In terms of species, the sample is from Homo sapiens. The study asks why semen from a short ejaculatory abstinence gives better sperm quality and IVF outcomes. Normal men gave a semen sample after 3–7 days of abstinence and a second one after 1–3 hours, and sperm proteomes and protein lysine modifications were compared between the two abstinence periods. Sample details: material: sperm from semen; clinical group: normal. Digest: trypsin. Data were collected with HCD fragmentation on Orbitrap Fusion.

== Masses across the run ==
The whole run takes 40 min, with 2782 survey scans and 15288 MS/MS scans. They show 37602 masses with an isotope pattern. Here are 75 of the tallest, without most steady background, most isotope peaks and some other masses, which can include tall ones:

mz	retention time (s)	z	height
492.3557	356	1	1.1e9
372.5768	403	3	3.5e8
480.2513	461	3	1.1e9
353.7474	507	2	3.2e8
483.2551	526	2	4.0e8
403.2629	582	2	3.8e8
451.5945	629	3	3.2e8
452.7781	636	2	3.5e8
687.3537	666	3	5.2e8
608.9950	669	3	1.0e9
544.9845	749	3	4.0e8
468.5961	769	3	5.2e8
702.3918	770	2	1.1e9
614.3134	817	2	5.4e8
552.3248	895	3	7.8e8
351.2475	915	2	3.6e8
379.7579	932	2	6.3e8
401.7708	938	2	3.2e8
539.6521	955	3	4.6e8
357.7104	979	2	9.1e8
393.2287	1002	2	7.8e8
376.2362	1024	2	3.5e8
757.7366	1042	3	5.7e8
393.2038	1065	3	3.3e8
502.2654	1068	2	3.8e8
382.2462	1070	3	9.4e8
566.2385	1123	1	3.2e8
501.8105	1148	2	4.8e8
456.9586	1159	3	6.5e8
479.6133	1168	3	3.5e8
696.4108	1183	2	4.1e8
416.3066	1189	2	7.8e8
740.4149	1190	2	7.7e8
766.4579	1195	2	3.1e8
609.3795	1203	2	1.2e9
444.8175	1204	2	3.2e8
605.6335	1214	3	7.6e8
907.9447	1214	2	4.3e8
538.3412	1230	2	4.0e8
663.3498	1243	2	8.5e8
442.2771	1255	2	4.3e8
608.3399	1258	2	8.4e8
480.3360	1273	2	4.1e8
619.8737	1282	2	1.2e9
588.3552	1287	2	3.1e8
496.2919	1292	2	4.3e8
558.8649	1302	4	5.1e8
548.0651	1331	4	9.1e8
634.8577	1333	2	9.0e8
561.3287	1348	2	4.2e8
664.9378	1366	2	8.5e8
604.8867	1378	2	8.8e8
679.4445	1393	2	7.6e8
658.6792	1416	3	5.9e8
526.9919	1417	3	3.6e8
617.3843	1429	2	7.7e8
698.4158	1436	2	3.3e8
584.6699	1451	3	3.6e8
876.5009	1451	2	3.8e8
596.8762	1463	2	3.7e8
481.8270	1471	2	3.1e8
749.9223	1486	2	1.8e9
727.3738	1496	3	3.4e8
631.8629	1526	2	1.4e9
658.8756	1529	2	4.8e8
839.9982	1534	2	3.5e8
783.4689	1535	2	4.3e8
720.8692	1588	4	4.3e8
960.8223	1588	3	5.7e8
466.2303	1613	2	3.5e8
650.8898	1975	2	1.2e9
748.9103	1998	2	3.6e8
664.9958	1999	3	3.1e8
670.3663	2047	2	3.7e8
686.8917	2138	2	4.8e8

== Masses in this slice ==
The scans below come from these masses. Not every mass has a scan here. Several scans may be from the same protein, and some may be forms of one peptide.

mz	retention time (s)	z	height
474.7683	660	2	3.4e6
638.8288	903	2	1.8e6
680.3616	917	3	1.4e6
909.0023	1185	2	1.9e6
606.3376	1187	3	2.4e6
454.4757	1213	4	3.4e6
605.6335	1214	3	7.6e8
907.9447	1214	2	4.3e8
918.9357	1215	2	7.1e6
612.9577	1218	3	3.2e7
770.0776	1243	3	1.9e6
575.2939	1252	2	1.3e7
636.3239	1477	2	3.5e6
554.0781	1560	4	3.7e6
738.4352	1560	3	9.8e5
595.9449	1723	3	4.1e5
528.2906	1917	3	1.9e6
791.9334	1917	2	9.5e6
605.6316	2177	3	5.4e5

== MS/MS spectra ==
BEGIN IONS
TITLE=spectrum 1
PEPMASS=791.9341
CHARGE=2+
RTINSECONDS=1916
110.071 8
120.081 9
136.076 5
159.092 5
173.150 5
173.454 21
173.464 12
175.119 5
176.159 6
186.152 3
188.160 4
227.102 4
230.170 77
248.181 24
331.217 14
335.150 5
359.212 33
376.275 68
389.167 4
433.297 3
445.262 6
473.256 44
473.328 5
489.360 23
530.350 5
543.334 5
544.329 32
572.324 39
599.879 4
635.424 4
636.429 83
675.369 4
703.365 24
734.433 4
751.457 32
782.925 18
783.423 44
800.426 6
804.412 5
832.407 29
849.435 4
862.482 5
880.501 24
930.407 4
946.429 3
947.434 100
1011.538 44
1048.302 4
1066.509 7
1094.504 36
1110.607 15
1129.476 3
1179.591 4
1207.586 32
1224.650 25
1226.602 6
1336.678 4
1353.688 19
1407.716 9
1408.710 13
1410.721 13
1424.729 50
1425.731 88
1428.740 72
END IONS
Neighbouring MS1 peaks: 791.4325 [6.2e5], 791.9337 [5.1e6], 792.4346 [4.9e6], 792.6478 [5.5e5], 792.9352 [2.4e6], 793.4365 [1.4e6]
Ion assignments: y1 (376.28); y2 (489.36); y3 (636.43); y4 (751.46); y5 (880.50); y6 (1011.54); y7 (1110.61); y8 (1224.65); b1 (359.21); b2 (473.26); b3 (572.32); b4 (703.37); b5 (832.41); b6 (947.43); b7 (1094.50); b8 (1207.59); y4-NH3 (734.43); y5-H2O (862.48); b6-NH3 (930.41); a1 (331.22); a2 (445.26); a3 (544.33); a4 (675.37); a5 (804.41); a7 (1066.51); a8 (1179.59); p-H2O++ (782.93); p-NH3++ (783.42); imm F (120.08); cleaved tag (230.17)
Top hit: [+229.1629]-ENVMEDFLK[+229.1629] - 0.99

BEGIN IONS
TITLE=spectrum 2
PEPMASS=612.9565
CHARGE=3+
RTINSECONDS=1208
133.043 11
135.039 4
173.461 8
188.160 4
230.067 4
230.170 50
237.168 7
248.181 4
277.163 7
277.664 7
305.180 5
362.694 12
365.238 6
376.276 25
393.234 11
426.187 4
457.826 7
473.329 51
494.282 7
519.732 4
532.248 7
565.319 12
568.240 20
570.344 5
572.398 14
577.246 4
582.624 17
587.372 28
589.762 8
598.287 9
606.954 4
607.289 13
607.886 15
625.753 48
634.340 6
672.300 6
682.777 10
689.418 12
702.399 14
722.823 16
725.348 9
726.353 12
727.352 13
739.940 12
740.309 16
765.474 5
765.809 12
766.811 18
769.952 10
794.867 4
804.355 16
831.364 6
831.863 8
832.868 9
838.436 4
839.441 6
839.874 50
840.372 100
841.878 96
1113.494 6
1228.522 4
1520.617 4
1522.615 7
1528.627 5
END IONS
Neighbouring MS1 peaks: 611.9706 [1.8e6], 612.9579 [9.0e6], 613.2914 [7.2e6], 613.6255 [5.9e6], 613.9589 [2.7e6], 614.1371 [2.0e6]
Ion assignments: -
Top hit: no confident match

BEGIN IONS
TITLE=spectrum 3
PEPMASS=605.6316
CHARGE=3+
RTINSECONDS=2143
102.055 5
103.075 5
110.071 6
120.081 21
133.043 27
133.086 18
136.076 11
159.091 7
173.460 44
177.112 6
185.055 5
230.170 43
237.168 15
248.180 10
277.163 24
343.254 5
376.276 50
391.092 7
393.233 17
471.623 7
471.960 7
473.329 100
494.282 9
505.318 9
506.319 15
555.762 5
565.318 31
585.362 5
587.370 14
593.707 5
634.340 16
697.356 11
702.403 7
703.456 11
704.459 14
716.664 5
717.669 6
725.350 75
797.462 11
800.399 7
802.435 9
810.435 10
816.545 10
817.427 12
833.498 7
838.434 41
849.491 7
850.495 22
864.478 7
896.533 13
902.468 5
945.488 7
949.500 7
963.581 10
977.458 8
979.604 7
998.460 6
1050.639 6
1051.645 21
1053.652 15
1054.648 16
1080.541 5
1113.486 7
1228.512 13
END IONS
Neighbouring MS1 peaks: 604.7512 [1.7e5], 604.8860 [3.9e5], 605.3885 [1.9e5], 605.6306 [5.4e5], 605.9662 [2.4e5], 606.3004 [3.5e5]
Ion assignments: y1 (376.28); y2 (473.33); y2++ (237.17); y3 (587.37); y4 (702.40); y5 (817.43); y6 (977.46); b1 (393.23); b2 (494.28); b3 (565.32); b4 (725.35); b5 (838.43); b6 (998.46); b7 (1113.49); b8 (1228.51); y5-NH3 (800.40); a4 (697.36); a5 (810.44); int(C[+57.0215]DD) (391.09); imm C(cam) (133.04); imm Y (136.08); cleaved tag (230.17)
Top hit: [+229.1629]-YTAC[+57.0215]LC[+57.0215]DDNPK[+229.1629] - 0.99

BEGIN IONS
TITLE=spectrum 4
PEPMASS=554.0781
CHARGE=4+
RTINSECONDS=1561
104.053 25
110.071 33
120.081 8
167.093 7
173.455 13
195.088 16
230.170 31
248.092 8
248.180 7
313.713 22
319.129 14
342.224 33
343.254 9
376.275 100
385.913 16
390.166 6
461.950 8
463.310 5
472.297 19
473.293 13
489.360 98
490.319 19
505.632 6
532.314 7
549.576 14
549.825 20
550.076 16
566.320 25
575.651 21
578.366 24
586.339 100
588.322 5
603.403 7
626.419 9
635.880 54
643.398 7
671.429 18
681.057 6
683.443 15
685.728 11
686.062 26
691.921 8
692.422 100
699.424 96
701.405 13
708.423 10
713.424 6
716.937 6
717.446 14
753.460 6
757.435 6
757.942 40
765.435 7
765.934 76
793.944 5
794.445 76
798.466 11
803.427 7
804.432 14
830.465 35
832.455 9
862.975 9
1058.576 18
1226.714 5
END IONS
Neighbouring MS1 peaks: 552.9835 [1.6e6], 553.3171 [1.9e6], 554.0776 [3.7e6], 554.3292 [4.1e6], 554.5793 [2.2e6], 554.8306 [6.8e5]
Ion assignments: y1 (376.28); y2 (489.36); y3 (626.42); y3++ (313.71); y4 (683.44); y4++ (342.22); y5 (798.47); y6++ (578.37); y6+++ (385.91); y7++ (635.88); y8++ (692.42); y8+++ (461.95); y9++ (757.94); y9+++ (505.63); b1 (343.25); b2 (472.30); b3 (586.34); b4 (699.42); b5 (830.47); b7 (1058.58); b8++ (708.42); b9++ (765.93); b10++ (794.45); b11++ (862.98); b11+++ (575.65); a4 (671.43); p-H2O++++ (549.58); p-NH3++++ (549.83); int(GH-CO) (167.09); int(GH) (195.09); int(DK[+229.1629]) (473.29); int(DK[+229.1629]D) (588.32); int(LDK[+229.1629]D) (701.41); imm M (104.05); imm H (110.07); cleaved tag (230.17); p-NH3++++ iso1 (550.08)
Top hit: [+229.1629]-LENLMLDK[+229.1629]DGHIK[+229.1629] - 0.99

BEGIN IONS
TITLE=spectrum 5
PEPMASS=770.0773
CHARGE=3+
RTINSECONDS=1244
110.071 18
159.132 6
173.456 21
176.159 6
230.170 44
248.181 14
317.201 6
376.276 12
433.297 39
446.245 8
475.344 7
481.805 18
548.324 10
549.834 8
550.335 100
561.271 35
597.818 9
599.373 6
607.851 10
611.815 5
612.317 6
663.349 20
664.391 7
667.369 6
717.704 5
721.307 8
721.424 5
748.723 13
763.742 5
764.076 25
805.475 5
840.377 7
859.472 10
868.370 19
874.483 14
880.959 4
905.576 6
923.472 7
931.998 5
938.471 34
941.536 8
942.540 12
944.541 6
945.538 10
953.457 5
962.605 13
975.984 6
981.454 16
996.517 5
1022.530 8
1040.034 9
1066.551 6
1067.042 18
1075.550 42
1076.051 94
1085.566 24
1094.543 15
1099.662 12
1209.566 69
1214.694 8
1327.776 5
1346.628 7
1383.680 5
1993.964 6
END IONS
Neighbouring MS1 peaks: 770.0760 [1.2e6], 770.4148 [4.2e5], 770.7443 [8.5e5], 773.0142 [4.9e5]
Ion assignments: y1 (376.28); y2 (433.30); y3 (548.32); y4 (905.58); y5 (962.61); y5++ (481.81); y6 (1099.66); y6++ (550.34); y7 (1214.69); y7++ (607.85); y8 (1327.78); y8++ (664.39); y11++ (874.48); y12++ (932.00); y13++ (996.52); b1 (317.20); b2 (446.25); b3 (561.27); b4 (721.31); b5 (868.37); b6 (981.45); b7 (1094.54); b8 (1209.57); b9 (1346.63); b11++ (880.96); b12++ (938.47); a5 (840.38); a6 (953.46); a7 (1066.55); p-H2O+++ (764.08); int(DHGK[+229.1629]) (667.37); imm H (110.07); cleaved tag (230.17)
Top hit: [+229.1629]-SEDC[+57.0215]FILDHGK[+229.1629]DGK[+229.1629] - 0.99

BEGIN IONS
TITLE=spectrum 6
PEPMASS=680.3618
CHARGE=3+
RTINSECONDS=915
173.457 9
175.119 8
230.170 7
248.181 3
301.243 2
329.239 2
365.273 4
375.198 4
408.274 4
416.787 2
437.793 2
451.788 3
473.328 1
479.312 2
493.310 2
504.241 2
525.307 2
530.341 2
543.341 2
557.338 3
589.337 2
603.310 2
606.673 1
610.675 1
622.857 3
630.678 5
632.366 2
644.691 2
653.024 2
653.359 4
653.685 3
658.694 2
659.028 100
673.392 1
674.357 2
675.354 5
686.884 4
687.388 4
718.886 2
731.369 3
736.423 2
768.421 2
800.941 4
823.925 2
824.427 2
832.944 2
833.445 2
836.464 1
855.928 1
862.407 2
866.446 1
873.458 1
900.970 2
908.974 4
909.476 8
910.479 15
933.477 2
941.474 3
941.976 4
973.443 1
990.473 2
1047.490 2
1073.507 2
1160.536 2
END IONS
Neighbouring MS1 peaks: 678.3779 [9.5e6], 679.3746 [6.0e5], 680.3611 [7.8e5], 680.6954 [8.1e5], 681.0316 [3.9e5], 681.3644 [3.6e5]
Ion assignments: y1 (175.12); y3 (375.20); y4 (504.24); y5 (603.31); y6 (731.37); y7 (862.41); y8 (990.47); y12++ (855.93); b1 (329.24); b3++ (408.27); b4++ (451.79); b5++ (525.31); b6++ (589.34); b8++ (718.89); b9++ (768.42); b10++ (832.94); y8-NH3 (973.44); y9-CH4SO (1073.51); y10-CH4SO (1160.54); y12-CH4SO++ (823.93); b10-NH3++ (824.43); a1 (301.24); p-CH4SO+++ (659.03); p-H2O+++ (674.36); cleaved tag (230.17); b10++ iso1 (833.45)
Top hit: [+229.1629]-VK[+229.1629]ESM[+15.9949]QMQVEAER - 0.99

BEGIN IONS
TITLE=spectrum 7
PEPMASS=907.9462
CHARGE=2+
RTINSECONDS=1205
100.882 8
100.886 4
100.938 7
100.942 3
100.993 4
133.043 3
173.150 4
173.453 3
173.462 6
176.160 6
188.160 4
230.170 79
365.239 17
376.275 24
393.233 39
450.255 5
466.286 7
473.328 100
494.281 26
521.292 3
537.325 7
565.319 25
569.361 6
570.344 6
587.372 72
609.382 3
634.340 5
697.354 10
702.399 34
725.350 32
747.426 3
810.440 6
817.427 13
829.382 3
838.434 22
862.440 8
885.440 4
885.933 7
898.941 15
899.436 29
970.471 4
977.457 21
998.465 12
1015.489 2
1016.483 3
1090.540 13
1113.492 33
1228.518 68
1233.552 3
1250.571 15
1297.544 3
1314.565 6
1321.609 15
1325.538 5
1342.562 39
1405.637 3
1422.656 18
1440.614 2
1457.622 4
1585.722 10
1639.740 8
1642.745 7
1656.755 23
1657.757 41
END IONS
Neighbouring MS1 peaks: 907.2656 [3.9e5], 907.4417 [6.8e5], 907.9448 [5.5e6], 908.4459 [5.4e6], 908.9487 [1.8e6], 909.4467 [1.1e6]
The same neutral mass as scan 3, at another charge, but 16 min earlier. Recurring here: scan 3's b7, b8, y1, y2, y3, y4, y5 and y6.
Ion assignments: y1 (376.28); y2 (473.33); y3 (587.37); y4 (702.40); y5 (817.43); y6 (977.46); y7 (1090.54); y8 (1250.57); y9 (1321.61); y10 (1422.66); b1 (393.23); b2 (494.28); b3 (565.32); b4 (725.35); b5 (838.43); b6 (998.47); b7 (1113.49); b8 (1228.52); b9 (1342.56); y3-H2O (569.36); y3-NH3 (570.34); y8-NH3 (1233.55); y10-NH3 (1405.64); b9-NH3 (1325.54); a1 (365.24); a2 (466.29); a3 (537.33); a4 (697.35); a5 (810.44); a6 (970.47); a9 (1314.57); p-H2O++ (898.94); p-NH3++ (899.44); imm C(cam) (133.04); cleaved tag (230.17)
Top hit: [+229.1629]-YTAC[+57.0215]LC[+57.0215]DDNPK[+229.1629] - 0.99

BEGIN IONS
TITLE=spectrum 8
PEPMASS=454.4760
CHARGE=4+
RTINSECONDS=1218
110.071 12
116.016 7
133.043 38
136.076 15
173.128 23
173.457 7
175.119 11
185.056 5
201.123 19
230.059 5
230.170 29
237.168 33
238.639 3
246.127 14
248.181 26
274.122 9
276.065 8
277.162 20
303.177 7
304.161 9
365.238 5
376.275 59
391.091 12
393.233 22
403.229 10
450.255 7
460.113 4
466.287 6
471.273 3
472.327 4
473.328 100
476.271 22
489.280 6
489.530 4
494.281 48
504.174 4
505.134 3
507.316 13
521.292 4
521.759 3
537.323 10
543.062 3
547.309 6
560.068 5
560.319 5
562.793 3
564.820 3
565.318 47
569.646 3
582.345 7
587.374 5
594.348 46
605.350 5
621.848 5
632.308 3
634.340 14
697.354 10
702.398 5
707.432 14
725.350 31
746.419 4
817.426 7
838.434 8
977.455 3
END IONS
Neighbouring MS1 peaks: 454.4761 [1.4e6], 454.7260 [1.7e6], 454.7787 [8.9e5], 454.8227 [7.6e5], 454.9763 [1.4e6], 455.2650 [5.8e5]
Same neutral mass as scan 3, in a different charge state, but 15 min earlier. Shared peaks include scan 3's b5, y1, y2, y2++, y3, y4, y5 and y6.
Ion assignments: y1 (376.28); y2 (473.33); y2++ (237.17); y3 (587.37); y4 (702.40); y5 (817.43); y6 (977.46); b1 (393.23); b2 (494.28); b3 (565.32); b4 (725.35); b5 (838.43); b2-H2O (476.27); b3-H2O (547.31); a1 (365.24); a2 (466.29); a3 (537.32); a4 (697.35); int(C[+57.0215]L-CO) (246.13); int(C[+57.0215]L) (274.12); int(C[+57.0215]D) (276.07); int(C[+57.0215]DD) (391.09); int(LC[+57.0215]DD) (504.17); int(C[+57.0215]DDN) (505.13); imm C(cam) (133.04); imm Y (136.08); cleaved tag (230.17)
Top hit: [+229.1629]-YTAC[+57.0215]LC[+57.0215]DDNPK[+229.1629] - 0.99

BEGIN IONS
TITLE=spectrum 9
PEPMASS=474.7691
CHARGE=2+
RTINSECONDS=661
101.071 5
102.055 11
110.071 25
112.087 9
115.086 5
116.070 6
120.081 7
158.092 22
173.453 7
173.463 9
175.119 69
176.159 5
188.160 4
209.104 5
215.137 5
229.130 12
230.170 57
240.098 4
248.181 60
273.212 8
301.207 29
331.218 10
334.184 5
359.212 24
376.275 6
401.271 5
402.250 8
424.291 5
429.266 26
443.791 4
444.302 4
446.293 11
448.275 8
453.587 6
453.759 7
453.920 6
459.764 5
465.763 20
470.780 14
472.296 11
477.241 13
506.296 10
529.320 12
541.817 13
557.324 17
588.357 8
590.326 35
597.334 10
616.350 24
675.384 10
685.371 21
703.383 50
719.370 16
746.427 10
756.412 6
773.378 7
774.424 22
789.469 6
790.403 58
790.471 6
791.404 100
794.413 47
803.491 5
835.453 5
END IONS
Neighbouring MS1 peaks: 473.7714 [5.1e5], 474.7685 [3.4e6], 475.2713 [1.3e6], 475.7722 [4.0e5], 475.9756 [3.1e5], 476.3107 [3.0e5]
Ion assignments: y1 (175.12); y5 (477.24); y6 (590.33); b1 (359.21); b2 (472.30); b3 (529.32); b4 (616.35); b5 (703.38); b6 (774.42); y1-NH3 (158.09); y2-NH3 (229.13); b5-H2O (685.37); b6-H2O (756.41); a1 (331.22); a2 (444.30); a4 (588.36); a5 (675.38); a6 (746.43); p-H2O++ (465.76); imm E (102.06); imm R-NH3 (112.09); cleaved tag (230.17)
Top hit: [+229.1629]-ELGSSAR - 0.99

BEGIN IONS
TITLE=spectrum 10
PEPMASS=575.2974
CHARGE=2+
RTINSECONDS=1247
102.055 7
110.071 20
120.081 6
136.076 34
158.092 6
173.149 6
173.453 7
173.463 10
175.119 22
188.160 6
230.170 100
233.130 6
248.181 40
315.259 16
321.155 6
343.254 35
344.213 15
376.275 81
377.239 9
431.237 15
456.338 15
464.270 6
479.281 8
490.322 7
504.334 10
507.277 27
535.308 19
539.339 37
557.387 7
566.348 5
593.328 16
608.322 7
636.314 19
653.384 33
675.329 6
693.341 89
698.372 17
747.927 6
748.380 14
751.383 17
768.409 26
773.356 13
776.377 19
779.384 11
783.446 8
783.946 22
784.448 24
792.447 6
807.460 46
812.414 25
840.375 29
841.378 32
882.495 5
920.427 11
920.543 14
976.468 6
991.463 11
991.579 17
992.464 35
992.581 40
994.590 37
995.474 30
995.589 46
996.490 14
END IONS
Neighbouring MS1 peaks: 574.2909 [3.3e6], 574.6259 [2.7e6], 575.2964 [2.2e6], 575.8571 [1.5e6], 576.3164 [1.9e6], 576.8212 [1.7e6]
Ion assignments: y1 (175.12); y6 (773.36); b1 (377.24); b2 (464.27); b3 (535.31); b4 (698.37); b5 (812.41); y1-NH3 (158.09); y2-NH3 (321.16); imm F (120.08); imm Y (136.08); cleaved tag (230.17)
Top hit: [+229.1629]-FSAYNYR - 0.90
Probably co-isolated: [+229.1629]-NYEGM[+15.9949]IDNYK[+229.1629]/3 at m/z 574.29, with y1 (376.28); b2 (507.28); y2 (539.34); y3 (653.38); b4 (693.34); y4 (768.41); b5 (840.38)

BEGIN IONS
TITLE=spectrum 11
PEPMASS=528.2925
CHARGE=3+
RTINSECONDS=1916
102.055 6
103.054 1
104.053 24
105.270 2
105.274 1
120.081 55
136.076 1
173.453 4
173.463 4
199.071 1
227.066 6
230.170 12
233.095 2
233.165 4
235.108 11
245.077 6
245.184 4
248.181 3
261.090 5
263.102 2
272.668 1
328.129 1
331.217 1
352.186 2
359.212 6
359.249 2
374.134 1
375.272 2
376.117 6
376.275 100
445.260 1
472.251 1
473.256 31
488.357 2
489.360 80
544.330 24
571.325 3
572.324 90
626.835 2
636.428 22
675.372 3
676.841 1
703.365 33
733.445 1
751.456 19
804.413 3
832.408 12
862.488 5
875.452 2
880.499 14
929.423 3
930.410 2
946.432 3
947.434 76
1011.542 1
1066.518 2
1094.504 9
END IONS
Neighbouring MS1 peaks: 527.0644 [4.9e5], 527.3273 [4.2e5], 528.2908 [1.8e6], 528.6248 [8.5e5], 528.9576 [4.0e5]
Same neutral mass as scan 1, in a different charge state and at about the same time. Shared peaks include scan 1's b6, b7, y1, y2, y3, y4, y5 and y6.
Ion assignments: y1 (376.28); y2 (489.36); y2++ (245.18); y3 (636.43); y4 (751.46); y5 (880.50); y6 (1011.54); b1 (359.21); b2 (473.26); b3 (572.32); b4 (703.37); b5 (832.41); b6 (947.43); b7 (1094.50); y1-NH3 (359.25); y4-H2O (733.45); y5-H2O (862.49); b6-H2O (929.42); b6-NH3 (930.41); a1 (331.22); a2 (445.26); a3 (544.33); a4 (675.37); a5 (804.41); int(ED-H2O) (227.07); int(ME-CO) (233.10); int(DF-CO) (235.11); int(ED) (245.08); int(ME) (261.09); int(DF) (263.10); int(MED) (376.12); imm E (102.06); imm M (104.05); imm F (120.08); cleaved tag (230.17)
Top hit: [+229.1629]-ENVMEDFLK[+229.1629] - 0.99

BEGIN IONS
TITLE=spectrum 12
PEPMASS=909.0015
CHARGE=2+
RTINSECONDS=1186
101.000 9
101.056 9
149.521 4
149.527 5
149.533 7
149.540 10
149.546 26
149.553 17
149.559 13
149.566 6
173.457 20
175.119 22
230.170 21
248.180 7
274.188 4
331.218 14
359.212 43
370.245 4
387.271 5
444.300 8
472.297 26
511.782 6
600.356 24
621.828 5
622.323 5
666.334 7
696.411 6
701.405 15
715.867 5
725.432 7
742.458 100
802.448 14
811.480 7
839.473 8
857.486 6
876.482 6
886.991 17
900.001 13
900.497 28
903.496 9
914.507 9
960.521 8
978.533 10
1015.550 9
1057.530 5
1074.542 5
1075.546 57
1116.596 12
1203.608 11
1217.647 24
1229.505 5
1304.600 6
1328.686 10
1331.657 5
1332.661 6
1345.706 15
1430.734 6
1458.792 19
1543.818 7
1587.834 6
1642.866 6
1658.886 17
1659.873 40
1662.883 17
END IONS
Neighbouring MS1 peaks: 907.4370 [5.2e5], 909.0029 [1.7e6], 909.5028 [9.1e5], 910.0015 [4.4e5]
Ion assignments: y1 (175.12); y2 (274.19); y3 (387.27); y6 (742.46); y7 (857.49); y8 (914.51); y9 (1015.55); y10 (1116.60); y11 (1217.65); y12 (1345.71); y13 (1458.79); b1 (359.21); b2 (472.30); b3 (600.36); b4 (701.41); b5 (802.45); b6 (903.50); b7 (960.52); b8 (1075.55); b9 (1203.61); b10 (1331.66); b11 (1430.73); b12 (1543.82); y3-NH3 (370.25); y6-NH3 (725.43); y12-NH3 (1328.69); b8-H2O (1057.53); a1 (331.22); a2 (444.30); p-H2O++ (900.00); p-NH3++ (900.50); cleaved tag (230.17); b10 iso1 (1332.66)
Top hit: [+229.1629]-EIQTTTGN[+0.9840]QQVLVR - 0.99

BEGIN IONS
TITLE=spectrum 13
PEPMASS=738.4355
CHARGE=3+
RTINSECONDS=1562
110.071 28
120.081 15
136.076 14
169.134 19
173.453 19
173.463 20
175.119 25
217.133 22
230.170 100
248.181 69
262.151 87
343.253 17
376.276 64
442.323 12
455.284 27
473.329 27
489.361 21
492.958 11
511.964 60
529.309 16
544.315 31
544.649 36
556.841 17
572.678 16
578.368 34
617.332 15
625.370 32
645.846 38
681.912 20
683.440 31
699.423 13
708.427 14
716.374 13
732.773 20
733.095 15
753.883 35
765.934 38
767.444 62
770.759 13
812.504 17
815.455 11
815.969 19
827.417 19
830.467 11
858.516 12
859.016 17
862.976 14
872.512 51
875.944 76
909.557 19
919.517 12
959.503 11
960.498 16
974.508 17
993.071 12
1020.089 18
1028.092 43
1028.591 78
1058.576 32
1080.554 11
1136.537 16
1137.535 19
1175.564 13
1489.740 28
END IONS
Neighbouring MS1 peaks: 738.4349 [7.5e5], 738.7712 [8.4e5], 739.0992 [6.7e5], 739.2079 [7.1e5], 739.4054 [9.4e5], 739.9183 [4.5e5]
Same neutral mass as scan 4, at another charge and at about the same time. Recurring here: that scan's b7, b8++, b9++, b11++, y1, y2, y4 and y6++.
Ion assignments: y1 (376.28); y2 (489.36); y4 (683.44); y6++ (578.37); b1 (343.25); b4 (699.42); b5 (830.47); b7 (1058.58); b8++ (708.43); b9++ (765.93); b11++ (862.98); b12++ (919.52); imm H (110.07); cleaved tag (230.17)
Top hit: [+229.1629]-LENLMLDK[+229.1629]DGHIK[+229.1629] - 0.99

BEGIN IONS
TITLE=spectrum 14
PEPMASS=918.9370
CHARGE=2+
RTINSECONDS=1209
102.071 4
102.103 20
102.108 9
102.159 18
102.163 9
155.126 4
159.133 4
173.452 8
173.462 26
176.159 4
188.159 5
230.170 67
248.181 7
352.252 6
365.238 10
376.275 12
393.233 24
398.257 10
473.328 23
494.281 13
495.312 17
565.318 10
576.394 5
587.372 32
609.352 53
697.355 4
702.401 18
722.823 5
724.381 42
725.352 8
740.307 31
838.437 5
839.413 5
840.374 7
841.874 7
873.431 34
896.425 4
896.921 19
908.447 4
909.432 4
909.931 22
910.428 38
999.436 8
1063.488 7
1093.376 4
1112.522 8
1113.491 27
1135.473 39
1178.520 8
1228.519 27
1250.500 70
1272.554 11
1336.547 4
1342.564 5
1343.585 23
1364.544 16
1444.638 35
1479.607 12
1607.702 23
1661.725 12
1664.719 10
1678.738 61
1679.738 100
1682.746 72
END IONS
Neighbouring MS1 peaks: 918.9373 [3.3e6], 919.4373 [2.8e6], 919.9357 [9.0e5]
Compared with scan 7, the neutral mass is about 21.98 Da heavier. Shared peaks include scan 7's b2, b3, b4, b5, b7, y1, y2 and y3. Moved by the same mass: that scan's b8 to 1250.50, b9 to 1364.54, y4 to 724.38, y5 to 839.41, y6 to 999.44.
Ion assignments: y1 (376.28); y2 (473.33); y3 (587.37); y4 (724.38); y5 (839.41); y6 (999.44); y7 (1112.52); y8 (1272.55); y9 (1343.59); y10 (1444.64); y10++ (722.82); b1 (393.23); b2 (494.28); b3 (565.32); b4 (725.35); b5 (838.44); b7 (1113.49); b8 (1250.50); b9 (1364.54); a1 (365.24); a4 (697.36); a9 (1336.55); p-H2O++ (909.93); p-NH3++ (910.43); cleaved tag (230.17)
Top hit: [+229.1629]-YTAC[+57.0215]LC[+57.0215]DDNPK[+229.1629] and a sodium ion in place of a proton (+21.982 Da), position not fixed by the fragments - 0.90

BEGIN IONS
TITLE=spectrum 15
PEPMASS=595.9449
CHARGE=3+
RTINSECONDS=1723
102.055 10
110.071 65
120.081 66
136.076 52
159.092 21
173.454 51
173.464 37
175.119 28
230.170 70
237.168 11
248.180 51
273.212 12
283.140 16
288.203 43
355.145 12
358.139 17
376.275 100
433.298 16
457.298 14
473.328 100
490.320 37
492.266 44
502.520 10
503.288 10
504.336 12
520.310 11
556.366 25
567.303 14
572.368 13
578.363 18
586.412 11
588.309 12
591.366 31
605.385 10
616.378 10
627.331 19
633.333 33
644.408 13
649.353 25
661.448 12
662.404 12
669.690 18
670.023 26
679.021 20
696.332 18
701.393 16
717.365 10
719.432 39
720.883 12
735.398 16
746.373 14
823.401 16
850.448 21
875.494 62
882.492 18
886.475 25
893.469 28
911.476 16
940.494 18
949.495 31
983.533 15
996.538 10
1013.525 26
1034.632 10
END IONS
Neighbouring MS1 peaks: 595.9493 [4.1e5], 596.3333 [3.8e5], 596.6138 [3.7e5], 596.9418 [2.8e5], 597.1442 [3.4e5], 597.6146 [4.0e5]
Ion assignments: -
Top hit: unknown

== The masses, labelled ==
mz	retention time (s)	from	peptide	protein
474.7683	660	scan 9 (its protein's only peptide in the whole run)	[+229.1629]-ELGSSAR	DCAF8 (rests on one peptide)
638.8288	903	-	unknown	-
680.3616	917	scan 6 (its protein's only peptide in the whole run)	[+229.1629]-VK[+229.1629]ESM[+15.9949]QMQVEAER	STOML2 (rests on one peptide)
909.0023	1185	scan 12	[+229.1629]-EIQTTTGN[+0.9840]QQVLVR	RDH11
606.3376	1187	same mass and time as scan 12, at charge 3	[+229.1629]-EIQTTTGN[+0.9840]QQVLVR	RDH11
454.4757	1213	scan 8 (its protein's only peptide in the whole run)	[+229.1629]-YTAC[+57.0215]LC[+57.0215]DDNPK[+229.1629]	PIP (rests on one peptide)
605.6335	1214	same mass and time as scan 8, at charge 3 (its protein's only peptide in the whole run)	[+229.1629]-YTAC[+57.0215]LC[+57.0215]DDNPK[+229.1629]	PIP (rests on one peptide)
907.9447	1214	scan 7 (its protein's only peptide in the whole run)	[+229.1629]-YTAC[+57.0215]LC[+57.0215]DDNPK[+229.1629]	PIP (rests on one peptide)
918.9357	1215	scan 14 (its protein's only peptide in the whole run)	[+229.1629]-YTAC[+57.0215]LC[+57.0215]DDNPK[+229.1629] with a sodium ion in place of a proton (+21.982 Da) (unlocalised)	PIP (rests on one peptide)
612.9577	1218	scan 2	unknown	-
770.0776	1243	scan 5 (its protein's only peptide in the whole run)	[+229.1629]-SEDC[+57.0215]FILDHGK[+229.1629]DGK[+229.1629]	GSN (rests on one peptide)
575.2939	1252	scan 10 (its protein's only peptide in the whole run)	[+229.1629]-FSAYNYR	LYRM4 (rests on one peptide)
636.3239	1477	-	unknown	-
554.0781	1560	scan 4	[+229.1629]-LENLMLDK[+229.1629]DGHIK[+229.1629]	AKT1 (or a close relative)
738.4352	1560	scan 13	[+229.1629]-LENLMLDK[+229.1629]DGHIK[+229.1629]	AKT1 (or a close relative)
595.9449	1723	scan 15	unknown	-
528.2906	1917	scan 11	[+229.1629]-ENVMEDFLK[+229.1629]	PFKFB2
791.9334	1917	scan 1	[+229.1629]-ENVMEDFLK[+229.1629]	PFKFB2
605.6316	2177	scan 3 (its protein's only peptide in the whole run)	[+229.1629]-YTAC[+57.0215]LC[+57.0215]DDNPK[+229.1629]	PIP (rests on one peptide)